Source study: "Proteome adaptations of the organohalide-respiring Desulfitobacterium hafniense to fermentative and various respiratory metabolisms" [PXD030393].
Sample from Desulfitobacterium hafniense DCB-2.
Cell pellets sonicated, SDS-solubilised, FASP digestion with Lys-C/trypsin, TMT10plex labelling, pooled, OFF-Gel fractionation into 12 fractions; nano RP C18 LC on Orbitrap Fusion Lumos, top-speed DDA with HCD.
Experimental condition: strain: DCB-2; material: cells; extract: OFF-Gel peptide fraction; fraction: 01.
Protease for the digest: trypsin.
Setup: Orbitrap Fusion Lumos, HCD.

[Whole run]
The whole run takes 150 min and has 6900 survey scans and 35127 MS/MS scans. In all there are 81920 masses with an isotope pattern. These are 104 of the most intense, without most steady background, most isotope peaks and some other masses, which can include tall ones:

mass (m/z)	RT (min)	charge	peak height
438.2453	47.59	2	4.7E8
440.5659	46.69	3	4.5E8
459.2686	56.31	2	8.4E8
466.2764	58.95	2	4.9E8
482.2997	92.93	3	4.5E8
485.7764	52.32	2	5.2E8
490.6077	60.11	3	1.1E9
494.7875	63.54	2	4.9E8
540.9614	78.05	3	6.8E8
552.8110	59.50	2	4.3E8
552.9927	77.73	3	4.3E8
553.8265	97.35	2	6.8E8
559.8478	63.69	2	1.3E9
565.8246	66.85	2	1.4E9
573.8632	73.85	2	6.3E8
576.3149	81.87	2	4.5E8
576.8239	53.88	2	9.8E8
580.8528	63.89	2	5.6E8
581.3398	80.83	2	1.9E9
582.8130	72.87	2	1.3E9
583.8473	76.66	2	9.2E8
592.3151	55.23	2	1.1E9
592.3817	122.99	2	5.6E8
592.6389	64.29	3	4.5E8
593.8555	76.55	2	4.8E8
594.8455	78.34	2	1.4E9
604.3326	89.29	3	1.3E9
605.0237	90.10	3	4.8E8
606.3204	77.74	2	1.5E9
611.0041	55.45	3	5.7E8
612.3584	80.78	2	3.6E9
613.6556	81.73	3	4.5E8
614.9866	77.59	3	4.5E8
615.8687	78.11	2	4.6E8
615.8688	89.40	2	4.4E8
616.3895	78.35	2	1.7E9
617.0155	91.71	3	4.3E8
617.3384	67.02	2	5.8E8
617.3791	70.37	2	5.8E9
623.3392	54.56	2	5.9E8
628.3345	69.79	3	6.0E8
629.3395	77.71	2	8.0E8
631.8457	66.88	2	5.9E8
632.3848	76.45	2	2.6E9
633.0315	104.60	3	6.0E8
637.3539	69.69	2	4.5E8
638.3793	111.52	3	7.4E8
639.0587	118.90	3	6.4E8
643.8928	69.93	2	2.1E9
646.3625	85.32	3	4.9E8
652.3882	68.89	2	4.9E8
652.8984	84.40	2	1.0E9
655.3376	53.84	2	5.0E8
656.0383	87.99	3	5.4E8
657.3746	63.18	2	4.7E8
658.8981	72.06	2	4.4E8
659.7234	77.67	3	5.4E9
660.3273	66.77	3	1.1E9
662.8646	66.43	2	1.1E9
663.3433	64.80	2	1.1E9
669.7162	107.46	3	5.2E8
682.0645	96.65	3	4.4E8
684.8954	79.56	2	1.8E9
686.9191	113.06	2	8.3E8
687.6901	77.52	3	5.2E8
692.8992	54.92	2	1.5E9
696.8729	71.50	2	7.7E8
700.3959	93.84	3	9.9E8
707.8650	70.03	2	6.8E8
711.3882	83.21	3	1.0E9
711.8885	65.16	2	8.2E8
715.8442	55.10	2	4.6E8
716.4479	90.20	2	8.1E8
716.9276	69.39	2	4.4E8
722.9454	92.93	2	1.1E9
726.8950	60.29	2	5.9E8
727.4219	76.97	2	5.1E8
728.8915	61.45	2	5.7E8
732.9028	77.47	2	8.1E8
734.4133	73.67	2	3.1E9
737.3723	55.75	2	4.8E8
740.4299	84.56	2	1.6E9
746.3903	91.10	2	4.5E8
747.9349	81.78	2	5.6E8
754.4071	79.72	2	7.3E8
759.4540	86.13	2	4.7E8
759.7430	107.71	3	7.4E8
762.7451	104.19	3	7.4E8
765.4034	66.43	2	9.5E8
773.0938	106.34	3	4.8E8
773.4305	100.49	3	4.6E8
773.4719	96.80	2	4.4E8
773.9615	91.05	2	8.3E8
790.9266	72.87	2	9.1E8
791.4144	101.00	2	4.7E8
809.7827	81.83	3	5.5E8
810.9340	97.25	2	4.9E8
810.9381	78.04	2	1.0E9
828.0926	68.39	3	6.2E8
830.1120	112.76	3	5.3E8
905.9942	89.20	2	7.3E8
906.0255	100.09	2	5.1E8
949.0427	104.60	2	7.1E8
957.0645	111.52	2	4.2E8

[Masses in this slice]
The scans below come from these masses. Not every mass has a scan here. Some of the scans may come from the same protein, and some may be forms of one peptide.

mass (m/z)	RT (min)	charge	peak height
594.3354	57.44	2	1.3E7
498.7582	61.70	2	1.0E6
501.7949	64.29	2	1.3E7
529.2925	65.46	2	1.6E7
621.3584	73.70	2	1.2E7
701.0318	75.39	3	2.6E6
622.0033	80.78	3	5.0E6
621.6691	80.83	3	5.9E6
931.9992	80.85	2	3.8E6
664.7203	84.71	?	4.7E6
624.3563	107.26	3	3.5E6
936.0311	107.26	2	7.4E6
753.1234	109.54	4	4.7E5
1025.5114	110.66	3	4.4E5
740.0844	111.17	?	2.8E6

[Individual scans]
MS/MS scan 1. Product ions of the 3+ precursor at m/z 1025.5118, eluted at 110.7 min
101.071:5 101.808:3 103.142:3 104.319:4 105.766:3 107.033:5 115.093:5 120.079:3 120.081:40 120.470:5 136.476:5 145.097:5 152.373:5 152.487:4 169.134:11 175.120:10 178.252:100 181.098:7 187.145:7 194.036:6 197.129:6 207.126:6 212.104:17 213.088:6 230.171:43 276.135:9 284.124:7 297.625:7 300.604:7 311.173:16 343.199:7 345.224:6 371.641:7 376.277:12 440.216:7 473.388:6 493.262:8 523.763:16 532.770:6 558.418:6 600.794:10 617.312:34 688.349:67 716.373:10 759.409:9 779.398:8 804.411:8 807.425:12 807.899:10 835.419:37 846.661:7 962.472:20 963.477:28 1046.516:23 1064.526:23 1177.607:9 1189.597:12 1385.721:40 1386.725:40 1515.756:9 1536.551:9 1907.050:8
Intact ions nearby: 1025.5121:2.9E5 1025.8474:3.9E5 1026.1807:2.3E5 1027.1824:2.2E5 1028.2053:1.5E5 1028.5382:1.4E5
Explained peaks: {"175.120": "y1", "345.224": "y3", "716.373": "y6", "617.312": "b4", "688.349": "b5", "835.419": "b6", "963.477": "b7", "1064.526": "b8", "1177.607": "b9", "962.472": "y8-CH4SO", "1189.597": "y10-CH4SO", "1385.721": "y12-CH4SO", "1046.516": "b8-H2O", "807.425": "a6", "311.173": "internal-PVN", "343.199": "internal-QTI", "440.216": "internal-EPVN", "101.071": "Q immonium", "120.081": "F immonium", "230.171": "tag ion", "1386.725": "y12-CH4SO isotope"}
What it could be: {"(+229.16)-SNADAFQTIFTAEPVNIYM(+15.99)NQEVAR": "very likely"}
Source protein: ABC3 transporter permease C-terminal domain-containing protein (Dhaf_3474, B8FQ31)

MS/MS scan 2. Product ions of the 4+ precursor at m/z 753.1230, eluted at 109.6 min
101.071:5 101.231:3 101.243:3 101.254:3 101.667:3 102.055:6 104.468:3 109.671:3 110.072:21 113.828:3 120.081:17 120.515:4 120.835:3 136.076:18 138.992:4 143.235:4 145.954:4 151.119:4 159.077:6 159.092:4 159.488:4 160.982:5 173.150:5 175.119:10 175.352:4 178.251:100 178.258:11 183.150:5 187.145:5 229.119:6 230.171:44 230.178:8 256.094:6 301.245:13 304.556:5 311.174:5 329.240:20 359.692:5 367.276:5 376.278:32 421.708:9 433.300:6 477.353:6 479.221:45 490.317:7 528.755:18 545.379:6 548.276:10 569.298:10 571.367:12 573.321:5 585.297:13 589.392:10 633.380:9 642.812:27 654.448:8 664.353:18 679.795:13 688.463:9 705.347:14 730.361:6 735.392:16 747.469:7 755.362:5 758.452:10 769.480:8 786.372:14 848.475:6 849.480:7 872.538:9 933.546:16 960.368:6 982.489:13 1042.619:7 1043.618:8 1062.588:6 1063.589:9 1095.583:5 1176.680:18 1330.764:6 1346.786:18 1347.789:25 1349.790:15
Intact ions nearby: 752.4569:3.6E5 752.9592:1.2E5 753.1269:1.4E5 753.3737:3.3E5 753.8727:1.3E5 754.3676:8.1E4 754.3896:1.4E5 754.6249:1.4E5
Explained peaks: {"175.119": "y1", "569.298": "y4", "755.362": "y6", "982.489": "y8", "1095.583": "y9", "329.240": "b1", "705.347": "b4", "421.708": "b5^2", "479.221": "b6^2", "528.755": "b7^2", "585.297": "b8^2", "642.812": "b9^2", "786.372": "b12^2", "301.245": "a1", "102.055": "E immonium", "110.072": "H immonium", "159.092": "W immonium", "230.171": "tag ion"}
What it could be: {"(+229.16)-VC(+57.02)SEHDVLDATDLETILNADHWAR": "near certain"}
Source protein: 1-deoxy-D-xylulose 5-phosphate reductoisomerase (dxr, B8FR31)

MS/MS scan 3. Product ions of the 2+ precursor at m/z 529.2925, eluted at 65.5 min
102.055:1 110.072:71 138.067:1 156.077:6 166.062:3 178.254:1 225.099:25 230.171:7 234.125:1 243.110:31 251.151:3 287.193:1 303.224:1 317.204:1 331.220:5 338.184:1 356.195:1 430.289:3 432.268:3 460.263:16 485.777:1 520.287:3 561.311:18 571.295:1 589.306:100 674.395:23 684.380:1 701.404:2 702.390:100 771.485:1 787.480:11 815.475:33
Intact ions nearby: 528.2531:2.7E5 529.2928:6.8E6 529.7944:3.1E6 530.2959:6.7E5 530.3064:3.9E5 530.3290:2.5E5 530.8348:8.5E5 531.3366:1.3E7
Explained peaks: {"243.110": "y2", "356.195": "y3", "331.220": "b1", "460.263": "b2", "589.306": "b3", "702.390": "b4", "815.475": "b5", "225.099": "y2-H2O", "338.184": "y3-H2O", "571.295": "b3-H2O", "684.380": "b4-H2O", "303.224": "a1", "432.268": "a2", "561.311": "a3", "674.395": "a4", "787.480": "a5", "520.287": "precursor-H2O^2", "251.151": "internal-IH", "102.055": "E immonium", "110.072": "H immonium", "230.171": "tag ion"}
What it could be: {"(+229.16)-TEELIHS": "near certain"}
Source protein: 1-deoxy-D-xylulose 5-phosphate reductoisomerase (dxr, B8FR31)

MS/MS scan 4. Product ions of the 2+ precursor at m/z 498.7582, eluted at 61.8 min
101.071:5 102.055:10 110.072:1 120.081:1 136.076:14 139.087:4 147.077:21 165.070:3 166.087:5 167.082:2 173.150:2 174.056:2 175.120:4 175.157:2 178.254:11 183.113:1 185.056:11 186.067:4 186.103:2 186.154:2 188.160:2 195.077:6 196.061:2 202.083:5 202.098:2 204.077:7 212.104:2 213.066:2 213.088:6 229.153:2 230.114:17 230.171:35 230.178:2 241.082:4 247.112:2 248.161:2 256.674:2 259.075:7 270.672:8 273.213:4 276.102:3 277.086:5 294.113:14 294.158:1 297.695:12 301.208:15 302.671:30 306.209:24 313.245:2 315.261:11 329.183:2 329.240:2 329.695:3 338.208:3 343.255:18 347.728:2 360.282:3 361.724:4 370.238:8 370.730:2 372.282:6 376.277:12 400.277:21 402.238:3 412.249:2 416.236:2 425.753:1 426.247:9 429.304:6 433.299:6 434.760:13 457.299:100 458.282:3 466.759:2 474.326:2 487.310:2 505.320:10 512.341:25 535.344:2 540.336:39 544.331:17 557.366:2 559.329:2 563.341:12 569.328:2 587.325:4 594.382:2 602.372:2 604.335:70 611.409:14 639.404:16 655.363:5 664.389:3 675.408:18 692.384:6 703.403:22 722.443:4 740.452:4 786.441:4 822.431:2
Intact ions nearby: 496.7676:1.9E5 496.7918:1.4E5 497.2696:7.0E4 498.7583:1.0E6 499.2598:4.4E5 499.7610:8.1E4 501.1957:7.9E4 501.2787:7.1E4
Explained peaks: -
What it could be: none found

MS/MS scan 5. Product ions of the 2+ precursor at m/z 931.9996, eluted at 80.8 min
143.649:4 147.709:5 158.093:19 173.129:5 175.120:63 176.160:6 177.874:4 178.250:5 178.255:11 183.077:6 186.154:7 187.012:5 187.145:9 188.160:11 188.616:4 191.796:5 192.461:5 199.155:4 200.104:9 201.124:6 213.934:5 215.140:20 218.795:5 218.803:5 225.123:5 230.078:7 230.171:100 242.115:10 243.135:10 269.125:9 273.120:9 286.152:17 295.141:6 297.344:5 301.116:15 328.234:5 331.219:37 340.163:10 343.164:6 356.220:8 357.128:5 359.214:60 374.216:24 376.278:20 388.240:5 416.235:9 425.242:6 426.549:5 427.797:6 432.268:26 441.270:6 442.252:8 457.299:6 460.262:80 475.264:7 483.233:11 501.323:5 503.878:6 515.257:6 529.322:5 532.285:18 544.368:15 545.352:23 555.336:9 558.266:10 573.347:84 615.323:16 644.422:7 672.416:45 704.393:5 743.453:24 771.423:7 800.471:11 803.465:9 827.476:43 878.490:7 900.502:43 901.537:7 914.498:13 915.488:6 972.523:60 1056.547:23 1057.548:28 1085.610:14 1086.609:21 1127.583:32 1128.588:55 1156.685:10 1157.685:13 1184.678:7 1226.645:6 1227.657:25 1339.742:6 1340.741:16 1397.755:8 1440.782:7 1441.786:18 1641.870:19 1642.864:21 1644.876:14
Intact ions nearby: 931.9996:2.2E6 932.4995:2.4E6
Explained peaks: {"175.120": "y1", "374.216": "y3", "475.264": "y4", "532.285": "y5", "359.214": "b1", "460.262": "b2", "573.347": "b3", "672.416": "b4", "743.453": "b5", "800.471": "b6", "972.523": "b8", "1085.610": "b9", "1184.678": "b10", "158.093": "y1-NH3", "286.152": "y2-NH3", "515.257": "y5-NH3", "615.323": "y6-CH4SO", "827.476": "y8-CH4SO", "1056.547": "y11-CH4SO", "1127.583": "y12-CH4SO", "1226.645": "y13-CH4SO", "1339.742": "y14-CH4SO", "1440.782": "y15-CH4SO", "442.252": "b2-H2O", "555.336": "b3-H2O", "331.219": "a1", "432.268": "a2", "545.352": "a3", "644.422": "a4", "1156.685": "a10", "187.145": "internal-TL-CO", "200.104": "internal-AQ", "215.140": "internal-TL", "230.078": "internal-GGD", "301.116": "internal-AGGD", "343.164": "internal-GGDL", "230.171": "tag ion", "1057.548": "y11-CH4SO isotope", "1157.685": "a10 isotope"}
What it could be: {"(+229.16)-ETLVAGGDLVM(+15.99)GTAQR": "near certain"}
Source protein: 1-deoxy-D-xylulose 5-phosphate reductoisomerase (dxr, B8FR31)

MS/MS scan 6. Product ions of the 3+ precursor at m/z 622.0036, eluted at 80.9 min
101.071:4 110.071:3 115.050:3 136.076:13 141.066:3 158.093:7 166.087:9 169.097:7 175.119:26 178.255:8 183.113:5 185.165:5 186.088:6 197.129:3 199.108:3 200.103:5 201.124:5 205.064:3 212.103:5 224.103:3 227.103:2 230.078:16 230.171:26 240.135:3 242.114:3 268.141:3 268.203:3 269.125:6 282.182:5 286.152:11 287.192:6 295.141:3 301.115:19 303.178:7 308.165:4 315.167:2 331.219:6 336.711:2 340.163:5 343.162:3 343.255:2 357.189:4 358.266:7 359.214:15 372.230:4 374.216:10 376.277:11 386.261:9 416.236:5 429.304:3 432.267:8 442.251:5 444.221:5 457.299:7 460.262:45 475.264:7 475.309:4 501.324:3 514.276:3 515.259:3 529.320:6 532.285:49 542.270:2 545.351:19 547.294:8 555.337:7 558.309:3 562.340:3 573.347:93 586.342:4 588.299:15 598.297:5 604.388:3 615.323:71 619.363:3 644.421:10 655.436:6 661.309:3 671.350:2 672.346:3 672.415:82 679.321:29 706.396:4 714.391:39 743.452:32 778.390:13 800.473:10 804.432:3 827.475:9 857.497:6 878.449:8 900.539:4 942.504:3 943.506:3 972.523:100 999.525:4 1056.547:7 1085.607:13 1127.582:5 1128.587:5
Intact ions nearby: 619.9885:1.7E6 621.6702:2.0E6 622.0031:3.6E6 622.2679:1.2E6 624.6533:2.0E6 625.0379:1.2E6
Explained peaks: {"175.119": "y1", "303.178": "y2", "374.216": "y3", "475.264": "y4", "532.285": "y5", "679.321": "y6", "340.163": "y6^2", "778.390": "y7", "359.214": "b1", "460.262": "b2", "573.347": "b3", "672.415": "b4", "743.452": "b5", "800.473": "b6", "857.497": "b7", "972.523": "b8", "1085.607": "b9", "158.093": "y1-NH3", "286.152": "y2-NH3", "357.189": "y3-NH3", "514.276": "y5-H2O", "515.259": "y5-NH3", "615.323": "y6-CH4SO", "661.309": "y6-H2O", "308.165": "y6-CH4SO^2", "714.391": "y7-CH4SO", "827.475": "y8-CH4SO", "942.504": "y9-CH4SO", "999.525": "y10-CH4SO", "1056.547": "y11-CH4SO", "1127.582": "y12-CH4SO", "442.251": "b2-H2O", "555.337": "b3-H2O", "331.219": "a1", "432.267": "a2", "545.351": "a3", "644.421": "a4", "115.050": "internal-GG", "186.088": "internal-AGG", "200.103": "internal-AQ", "205.064": "internal-M(+15.99)G", "230.078": "internal-GGD", "301.115": "internal-AGGD", "343.162": "internal-GGDL", "101.071": "Q immonium", "230.171": "tag ion", "943.506": "y9-CH4SO isotope", "1128.587": "y12-CH4SO isotope"}
What it could be: {"(+229.16)-ETLVAGGDLVM(+15.99)GTAQR picked at isotope +1": "near certain"}
Source protein: 1-deoxy-D-xylulose 5-phosphate reductoisomerase (dxr, B8FR31)

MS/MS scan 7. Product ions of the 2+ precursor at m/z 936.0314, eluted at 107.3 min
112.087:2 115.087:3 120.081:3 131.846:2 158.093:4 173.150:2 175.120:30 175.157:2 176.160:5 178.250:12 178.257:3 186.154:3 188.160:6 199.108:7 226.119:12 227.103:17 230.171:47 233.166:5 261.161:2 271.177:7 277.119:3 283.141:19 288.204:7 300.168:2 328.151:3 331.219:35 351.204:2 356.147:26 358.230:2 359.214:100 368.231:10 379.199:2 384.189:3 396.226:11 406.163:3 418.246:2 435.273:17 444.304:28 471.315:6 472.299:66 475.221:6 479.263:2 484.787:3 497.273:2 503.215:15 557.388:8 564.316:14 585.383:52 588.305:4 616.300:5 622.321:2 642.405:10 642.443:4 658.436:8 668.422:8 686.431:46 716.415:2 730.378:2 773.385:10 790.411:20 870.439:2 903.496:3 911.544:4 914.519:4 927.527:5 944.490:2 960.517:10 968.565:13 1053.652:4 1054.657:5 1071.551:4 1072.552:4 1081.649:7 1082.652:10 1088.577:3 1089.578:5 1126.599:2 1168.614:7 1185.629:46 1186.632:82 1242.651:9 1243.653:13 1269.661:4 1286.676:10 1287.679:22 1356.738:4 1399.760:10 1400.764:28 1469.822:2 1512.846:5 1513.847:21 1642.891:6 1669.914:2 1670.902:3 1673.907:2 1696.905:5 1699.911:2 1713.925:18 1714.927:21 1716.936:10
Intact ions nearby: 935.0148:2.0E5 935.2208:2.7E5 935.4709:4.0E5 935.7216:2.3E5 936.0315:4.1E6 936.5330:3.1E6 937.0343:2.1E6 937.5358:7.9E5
Explained peaks: {"175.120": "y1", "288.204": "y2", "435.273": "y3", "564.316": "y4", "790.411": "y6", "903.496": "y7", "960.517": "y8", "1088.577": "y9", "1185.629": "y10", "1286.676": "y11", "1399.760": "y12", "1512.846": "y13", "359.214": "b1", "472.299": "b2", "585.383": "b3", "686.431": "b4", "911.544": "b6", "968.565": "b7", "1081.649": "b8", "158.093": "y1-NH3", "271.177": "y2-NH3", "418.246": "y3-NH3", "773.385": "y6-NH3", "1071.551": "y9-NH3", "1269.661": "y11-NH3", "668.422": "b4-H2O", "331.219": "a1", "444.304": "a2", "557.388": "a3", "658.436": "a4", "1053.652": "a8", "199.108": "internal-TP", "226.119": "internal-PQ", "227.103": "internal-PE", "233.166": "internal-FI-CO", "261.161": "internal-FI", "277.119": "internal-EF", "283.141": "internal-PQG", "356.147": "internal-PEE", "384.189": "internal-TPQG", "396.226": "internal-PQGL", "406.163": "internal-EEF", "503.215": "internal-PEEF", "616.300": "internal-PEEFI", "622.321": "internal-PQGLPE", "112.087": "R-NH3 immonium", "120.081": "F immonium", "230.171": "tag ion", "1054.657": "a8 isotope", "1072.552": "y9-NH3 isotope", "1082.652": "b8 isotope"}
What it could be: {"(+229.16)-EILTPQGLPEEFIR": "near certain"}
Source protein: Metal dependent phosphohydrolase (Dhaf_4580, B8FWT3)

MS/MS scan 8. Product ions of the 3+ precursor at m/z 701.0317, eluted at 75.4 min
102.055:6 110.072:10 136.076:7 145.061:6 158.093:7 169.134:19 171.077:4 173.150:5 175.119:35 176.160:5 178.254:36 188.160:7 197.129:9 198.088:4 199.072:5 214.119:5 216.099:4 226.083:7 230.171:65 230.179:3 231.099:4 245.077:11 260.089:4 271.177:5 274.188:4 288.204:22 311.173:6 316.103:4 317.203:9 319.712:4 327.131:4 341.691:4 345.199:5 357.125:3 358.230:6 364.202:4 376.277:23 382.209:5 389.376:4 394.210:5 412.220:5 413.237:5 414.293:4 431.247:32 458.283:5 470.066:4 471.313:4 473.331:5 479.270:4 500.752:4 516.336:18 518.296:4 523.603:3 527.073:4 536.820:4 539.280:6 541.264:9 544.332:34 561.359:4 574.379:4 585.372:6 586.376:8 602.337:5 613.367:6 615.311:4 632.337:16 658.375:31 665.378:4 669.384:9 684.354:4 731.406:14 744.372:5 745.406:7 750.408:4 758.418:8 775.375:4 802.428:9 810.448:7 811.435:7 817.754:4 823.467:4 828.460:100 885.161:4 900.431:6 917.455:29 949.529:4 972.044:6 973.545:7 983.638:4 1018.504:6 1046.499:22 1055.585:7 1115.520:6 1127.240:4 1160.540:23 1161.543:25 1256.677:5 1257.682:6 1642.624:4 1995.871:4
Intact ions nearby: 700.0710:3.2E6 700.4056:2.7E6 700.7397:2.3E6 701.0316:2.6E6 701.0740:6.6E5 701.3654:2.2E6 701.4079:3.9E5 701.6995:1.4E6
Explained peaks: {"175.119": "y1", "288.204": "y2", "518.296": "y4", "632.337": "y5", "731.406": "y6", "828.460": "y7", "1055.585": "y9", "317.203": "b1", "431.247": "b2", "544.332": "b3", "658.375": "b4", "745.406": "b5", "802.428": "b6", "917.455": "b7", "1046.499": "b8", "1160.540": "b9", "158.093": "y1-NH3", "271.177": "y2-NH3", "615.311": "y5-NH3", "810.448": "y7-H2O", "811.435": "y7-NH3", "413.237": "b2-H2O", "900.431": "b7-NH3", "516.336": "a3", "1018.504": "a8", "145.061": "internal-SG", "169.134": "internal-PV-CO", "197.129": "internal-PV", "198.088": "internal-NT-H2O", "214.119": "internal-VN", "216.099": "internal-NT", "231.099": "internal-TE", "245.077": "internal-DE", "260.089": "internal-SGD", "311.173": "internal-PVN", "412.220": "internal-PVNT", "541.264": "internal-PVNTE", "102.055": "E immonium", "230.171": "tag ion", "1161.543": "b9 isotope"}
What it could be: {"(+229.16)-SNINSGDENIPVNTEIR": "near certain"}
Source protein: Transcriptional regulator, XRE family (Dhaf_1696, B8FPS8)

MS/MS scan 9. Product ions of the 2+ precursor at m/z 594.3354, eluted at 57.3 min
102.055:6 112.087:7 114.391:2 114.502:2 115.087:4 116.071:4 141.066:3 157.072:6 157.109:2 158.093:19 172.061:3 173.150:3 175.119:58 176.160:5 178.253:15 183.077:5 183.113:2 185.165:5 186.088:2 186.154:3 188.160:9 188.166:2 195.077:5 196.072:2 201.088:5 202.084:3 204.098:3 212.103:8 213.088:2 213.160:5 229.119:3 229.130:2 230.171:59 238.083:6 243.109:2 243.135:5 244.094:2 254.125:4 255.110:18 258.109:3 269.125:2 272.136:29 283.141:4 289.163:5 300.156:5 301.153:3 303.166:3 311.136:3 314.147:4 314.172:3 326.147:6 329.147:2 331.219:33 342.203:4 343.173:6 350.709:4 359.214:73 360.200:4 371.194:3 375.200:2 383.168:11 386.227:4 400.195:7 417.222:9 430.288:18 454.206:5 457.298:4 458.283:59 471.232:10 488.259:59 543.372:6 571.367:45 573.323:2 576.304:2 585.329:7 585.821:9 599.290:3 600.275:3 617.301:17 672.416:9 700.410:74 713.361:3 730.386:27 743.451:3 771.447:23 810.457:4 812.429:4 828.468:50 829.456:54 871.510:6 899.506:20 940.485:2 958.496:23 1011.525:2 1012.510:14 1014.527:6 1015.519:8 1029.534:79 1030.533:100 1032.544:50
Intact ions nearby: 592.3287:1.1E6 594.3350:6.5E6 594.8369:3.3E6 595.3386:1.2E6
Explained peaks: {"175.119": "y1", "289.163": "y2", "360.200": "y3", "417.222": "y4", "488.259": "y5", "617.301": "y6", "730.386": "y7", "829.456": "y8", "359.214": "b1", "458.283": "b2", "571.367": "b3", "700.410": "b4", "771.447": "b5", "828.468": "b6", "899.506": "b7", "157.109": "y1-H2O", "158.093": "y1-NH3", "272.136": "y2-NH3", "343.173": "y3-NH3", "400.195": "y4-NH3", "471.232": "y5-NH3", "599.290": "y6-H2O", "600.275": "y6-NH3", "713.361": "y7-NH3", "812.429": "y8-NH3", "810.457": "b6-H2O", "331.219": "a1", "430.288": "a2", "543.372": "a3", "672.416": "a4", "743.451": "a5", "871.510": "a7", "585.329": "precursor-H2O^2", "585.821": "precursor-NH3^2", "183.077": "internal-EA-H2O", "185.165": "internal-VI-CO", "186.088": "internal-AN", "201.088": "internal-EA", "213.160": "internal-VI", "243.109": "internal-GAN", "243.135": "internal-IE", "258.109": "internal-EAG", "314.147": "internal-AGAN", "314.172": "internal-IEA", "329.147": "internal-EAGA", "342.203": "internal-VIE", "371.194": "internal-IEAG", "102.055": "E immonium", "112.087": "R-NH3 immonium", "230.171": "tag ion"}
What it could be: {"(+229.16)-EVIEAGANR": "near certain"}
Source protein: Metal dependent phosphohydrolase (Dhaf_4580, B8FWT3)

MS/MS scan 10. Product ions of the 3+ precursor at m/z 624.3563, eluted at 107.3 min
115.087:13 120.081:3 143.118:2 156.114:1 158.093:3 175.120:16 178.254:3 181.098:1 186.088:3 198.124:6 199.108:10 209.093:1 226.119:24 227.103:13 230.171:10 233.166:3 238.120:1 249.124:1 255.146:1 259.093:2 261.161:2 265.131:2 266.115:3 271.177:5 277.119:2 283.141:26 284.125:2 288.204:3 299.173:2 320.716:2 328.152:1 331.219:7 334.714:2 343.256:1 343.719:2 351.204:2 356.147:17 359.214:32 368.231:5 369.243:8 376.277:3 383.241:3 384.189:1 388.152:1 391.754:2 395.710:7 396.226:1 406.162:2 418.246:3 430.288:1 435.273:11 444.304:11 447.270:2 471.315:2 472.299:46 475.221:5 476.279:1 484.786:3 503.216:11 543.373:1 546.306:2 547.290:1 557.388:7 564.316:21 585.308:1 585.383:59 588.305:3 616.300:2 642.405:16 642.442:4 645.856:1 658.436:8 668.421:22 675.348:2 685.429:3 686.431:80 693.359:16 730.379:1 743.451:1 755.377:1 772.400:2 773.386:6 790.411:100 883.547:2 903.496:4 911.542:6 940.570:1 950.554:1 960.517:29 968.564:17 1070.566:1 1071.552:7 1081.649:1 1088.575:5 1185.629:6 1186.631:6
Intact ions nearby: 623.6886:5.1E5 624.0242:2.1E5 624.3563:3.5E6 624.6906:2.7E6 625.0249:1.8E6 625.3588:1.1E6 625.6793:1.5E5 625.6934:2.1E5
The same neutral mass as scan 7, at another charge and at about the same time. The peaks in common include that scan's y2, y3, y4, y6, y7, y8, y9 and y10.
Explained peaks: {"175.120": "y1", "288.204": "y2", "435.273": "y3", "564.316": "y4", "693.359": "y5", "790.411": "y6", "395.710": "y6^2", "903.496": "y7", "960.517": "y8", "1088.575": "y9", "1185.629": "y10", "359.214": "b1", "472.299": "b2", "585.383": "b3", "686.431": "b4", "911.542": "b6", "968.564": "b7", "1081.649": "b8", "158.093": "y1-NH3", "271.177": "y2-NH3", "418.246": "y3-NH3", "546.306": "y4-H2O", "547.290": "y4-NH3", "675.348": "y5-H2O", "772.400": "y6-H2O", "773.386": "y6-NH3", "1070.566": "y9-H2O", "1071.552": "y9-NH3", "668.421": "b4-H2O", "950.554": "b7-H2O", "331.219": "a1", "444.304": "a2", "557.388": "a3", "658.436": "a4", "883.547": "a6", "940.570": "a7", "181.098": "internal-TP-H2O", "186.088": "internal-QG", "198.124": "internal-PQ-CO", "199.108": "internal-TP", "209.093": "internal-PE-H2O", "226.119": "internal-PQ", "227.103": "internal-PE", "233.166": "internal-FI-CO", "249.124": "internal-EF-CO", "259.093": "internal-EE", "261.161": "internal-FI", "277.119": "internal-EF", "283.141": "internal-PQG", "299.173": "internal-QGL", "356.147": "internal-PEE", "384.189": "internal-TPQG", "388.152": "internal-EEF-H2O", "396.226": "internal-PQGL", "406.162": "internal-EEF", "503.216": "internal-PEEF", "616.300": "internal-PEEFI", "120.081": "F immonium", "230.171": "tag ion", "1186.631": "y10 isotope"}
What it could be: {"(+229.16)-EILTPQGLPEEFIR": "near certain"}
Source protein: Metal dependent phosphohydrolase (Dhaf_4580, B8FWT3)

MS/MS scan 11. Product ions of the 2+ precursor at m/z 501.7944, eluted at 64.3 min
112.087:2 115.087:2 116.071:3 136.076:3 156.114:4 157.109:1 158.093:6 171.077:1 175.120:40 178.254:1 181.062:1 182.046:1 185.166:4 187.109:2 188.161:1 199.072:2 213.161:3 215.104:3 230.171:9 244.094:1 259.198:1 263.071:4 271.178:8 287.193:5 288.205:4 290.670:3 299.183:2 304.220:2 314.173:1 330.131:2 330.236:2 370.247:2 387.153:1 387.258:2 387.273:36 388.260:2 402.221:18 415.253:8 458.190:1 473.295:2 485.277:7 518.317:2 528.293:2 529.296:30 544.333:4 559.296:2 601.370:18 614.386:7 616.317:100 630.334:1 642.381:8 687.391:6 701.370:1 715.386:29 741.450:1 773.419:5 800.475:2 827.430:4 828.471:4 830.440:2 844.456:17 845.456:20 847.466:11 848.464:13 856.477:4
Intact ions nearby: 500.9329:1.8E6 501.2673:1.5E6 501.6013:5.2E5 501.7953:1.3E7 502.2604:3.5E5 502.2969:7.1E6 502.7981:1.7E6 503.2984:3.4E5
Explained peaks: {"175.120": "y1", "288.205": "y2", "387.273": "y3", "601.370": "y5", "287.193": "b1", "402.221": "b2", "616.317": "b4", "715.386": "b5", "828.471": "b6", "157.109": "y1-H2O", "158.093": "y1-NH3", "271.178": "y2-NH3", "370.247": "y3-NH3", "485.277": "y4-NH3", "259.198": "a1", "473.295": "a3", "687.391": "a5", "800.475": "a6", "185.166": "internal-VI-CO", "187.109": "internal-DV-CO", "213.161": "internal-VI", "215.104": "internal-DV", "314.173": "internal-VDV", "330.131": "internal-DVD", "112.087": "R-NH3 immonium", "230.171": "tag ion"}
What it could be: {"(+229.16)-GDVDVIR": "very likely"}
Source protein: NAD-dependent glycerol-3-phosphate dehydrogenase domain protein (Dhaf_0154, B8FZD9)

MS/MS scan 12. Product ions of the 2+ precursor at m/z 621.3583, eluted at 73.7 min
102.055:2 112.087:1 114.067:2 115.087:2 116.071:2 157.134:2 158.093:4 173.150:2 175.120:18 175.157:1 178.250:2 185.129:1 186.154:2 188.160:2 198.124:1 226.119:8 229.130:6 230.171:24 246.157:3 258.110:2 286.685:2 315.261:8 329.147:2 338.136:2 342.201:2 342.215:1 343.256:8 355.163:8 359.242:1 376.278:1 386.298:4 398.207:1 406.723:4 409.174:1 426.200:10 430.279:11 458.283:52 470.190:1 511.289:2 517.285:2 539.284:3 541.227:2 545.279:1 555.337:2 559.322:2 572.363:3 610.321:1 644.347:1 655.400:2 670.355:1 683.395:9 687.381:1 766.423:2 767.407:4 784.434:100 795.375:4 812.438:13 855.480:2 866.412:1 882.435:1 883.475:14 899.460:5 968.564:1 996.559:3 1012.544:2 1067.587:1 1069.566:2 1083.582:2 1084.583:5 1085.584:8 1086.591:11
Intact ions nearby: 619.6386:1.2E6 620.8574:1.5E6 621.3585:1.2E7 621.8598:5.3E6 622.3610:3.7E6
Explained peaks: {"175.120": "y1", "246.157": "y2", "359.242": "y3", "430.279": "y4", "559.322": "y5", "687.381": "y6", "784.434": "y7", "899.460": "y8", "343.256": "b1", "458.283": "b2", "555.337": "b3", "683.395": "b4", "812.438": "b5", "883.475": "b6", "996.559": "b7", "158.093": "y1-NH3", "229.130": "y2-NH3", "342.215": "y3-NH3", "670.355": "y6-NH3", "766.423": "y7-H2O", "767.407": "y7-NH3", "882.435": "y8-NH3", "315.261": "a1", "655.400": "a4", "855.480": "a6", "968.564": "a7", "157.134": "internal-AI-CO", "185.129": "internal-AI", "198.124": "internal-PQ-CO", "226.119": "internal-PQ", "258.110": "internal-QE", "329.147": "internal-QEA", "355.163": "internal-PQE", "426.200": "internal-PQEA", "470.190": "internal-DPQE", "539.284": "internal-PQEAI", "610.321": "internal-PQEAIA", "102.055": "E immonium", "112.087": "R-NH3 immonium", "230.171": "tag ion"}
What it could be: {"(+229.16)-LDPQEAIAR": "near certain"}
Source protein: ABC3 transporter permease C-terminal domain-containing protein (Dhaf_3474, B8FQ31)

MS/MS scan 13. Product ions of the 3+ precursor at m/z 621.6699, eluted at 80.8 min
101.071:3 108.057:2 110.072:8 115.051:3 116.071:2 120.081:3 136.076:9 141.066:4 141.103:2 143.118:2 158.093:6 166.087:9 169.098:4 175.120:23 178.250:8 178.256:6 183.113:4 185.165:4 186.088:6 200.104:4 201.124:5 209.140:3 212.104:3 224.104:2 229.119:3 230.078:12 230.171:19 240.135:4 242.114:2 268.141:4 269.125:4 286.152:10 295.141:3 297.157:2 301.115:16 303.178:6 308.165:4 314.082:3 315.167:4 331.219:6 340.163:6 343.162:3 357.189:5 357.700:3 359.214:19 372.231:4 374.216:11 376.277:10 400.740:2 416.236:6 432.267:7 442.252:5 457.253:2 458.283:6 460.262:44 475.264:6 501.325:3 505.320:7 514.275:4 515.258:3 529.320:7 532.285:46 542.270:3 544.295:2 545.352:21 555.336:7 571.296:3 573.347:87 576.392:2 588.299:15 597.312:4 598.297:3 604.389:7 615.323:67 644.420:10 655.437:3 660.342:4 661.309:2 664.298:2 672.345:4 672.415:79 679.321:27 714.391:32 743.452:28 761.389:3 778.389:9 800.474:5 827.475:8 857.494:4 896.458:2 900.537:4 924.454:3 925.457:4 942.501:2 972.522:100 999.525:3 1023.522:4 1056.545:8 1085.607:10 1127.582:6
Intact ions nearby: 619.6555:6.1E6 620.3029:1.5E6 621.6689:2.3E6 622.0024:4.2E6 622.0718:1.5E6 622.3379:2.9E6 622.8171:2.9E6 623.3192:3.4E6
The same neutral mass as scan 5, in a different charge state and at about the same time. The peaks in common include scan 5's b5, b6, b8, b9, y1, y3, y4 and y5.
Explained peaks: {"175.120": "y1", "303.178": "y2", "374.216": "y3", "475.264": "y4", "532.285": "y5", "679.321": "y6", "340.163": "y6^2", "778.389": "y7", "359.214": "b1", "460.262": "b2", "573.347": "b3", "672.415": "b4", "743.452": "b5", "800.474": "b6", "857.494": "b7", "972.522": "b8", "1085.607": "b9", "158.093": "y1-NH3", "286.152": "y2-NH3", "357.189": "y3-NH3", "457.253": "y4-H2O", "514.275": "y5-H2O", "515.258": "y5-NH3", "615.323": "y6-CH4SO", "661.309": "y6-H2O", "308.165": "y6-CH4SO^2", "714.391": "y7-CH4SO", "827.475": "y8-CH4SO", "942.501": "y9-CH4SO", "999.525": "y10-CH4SO", "1056.545": "y11-CH4SO", "1127.582": "y12-CH4SO", "442.252": "b2-H2O", "555.336": "b3-H2O", "331.219": "a1", "432.267": "a2", "545.352": "a3", "644.420": "a4", "115.051": "internal-GG", "186.088": "internal-AGG", "200.104": "internal-AQ", "201.124": "internal-DL-CO", "229.119": "internal-DL", "230.078": "internal-GGD", "301.115": "internal-AGGD", "343.162": "internal-GGDL", "101.071": "Q immonium", "230.171": "tag ion"}
What it could be: {"(+229.16)-ETLVAGGDLVM(+15.99)GTAQR": "near certain"}
Source protein: 1-deoxy-D-xylulose 5-phosphate reductoisomerase (dxr, B8FR31)

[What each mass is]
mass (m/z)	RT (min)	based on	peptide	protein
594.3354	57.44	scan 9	(+229.16)-EVIEAGANR	Metal dependent phosphohydrolase (B8FWT3)
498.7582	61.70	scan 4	unassigned	-
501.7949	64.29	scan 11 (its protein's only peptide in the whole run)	(+229.16)-GDVDVIR	NAD-dependent glycerol-3-phosphate dehydrogenase domain protein (B8FZD9) (rests on one peptide)
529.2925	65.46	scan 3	(+229.16)-TEELIHS	dxr
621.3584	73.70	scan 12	(+229.16)-LDPQEAIAR	ABC3 transporter permease C-terminal domain-containing protein (B8FQ31)
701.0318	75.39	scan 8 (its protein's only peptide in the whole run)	(+229.16)-SNINSGDENIPVNTEIR	Transcriptional regulator, XRE family (B8FPS8) (rests on one peptide)
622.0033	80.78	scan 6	(+229.16)-ETLVAGGDLVM(+15.99)GTAQR picked at isotope +1	dxr
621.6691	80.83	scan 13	(+229.16)-ETLVAGGDLVM(+15.99)GTAQR	dxr
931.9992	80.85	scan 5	(+229.16)-ETLVAGGDLVM(+15.99)GTAQR	dxr
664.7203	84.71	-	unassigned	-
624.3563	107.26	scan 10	(+229.16)-EILTPQGLPEEFIR	Metal dependent phosphohydrolase (B8FWT3)
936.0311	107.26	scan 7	(+229.16)-EILTPQGLPEEFIR	Metal dependent phosphohydrolase (B8FWT3)
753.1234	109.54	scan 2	(+229.16)-VC(+57.02)SEHDVLDATDLETILNADHWAR	dxr
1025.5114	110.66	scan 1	(+229.16)-SNADAFQTIFTAEPVNIYM(+15.99)NQEVAR	ABC3 transporter permease C-terminal domain-containing protein (B8FQ31)
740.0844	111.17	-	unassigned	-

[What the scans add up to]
- Scans 1 and 12: 2 peptides of ABC3 transporter permease C-terminal domain-containing protein (Dhaf_3474, B8FQ31). These scans cover residues 62-86 and 387-395 of its 399 residues.
- Scans 2, 3, 5, 6 and 13: 3 peptides of 1-deoxy-D-xylulose 5-phosphate reductoisomerase (dxr, B8FR31). These scans cover residues 124-139, 349-372 and 375-381 of its 381 residues.
- Scans 7, 9 and 10: 2 peptides of Metal dependent phosphohydrolase (Dhaf_4580, B8FWT3). These scans cover residues 73-86 and 155-163 of its 200 residues.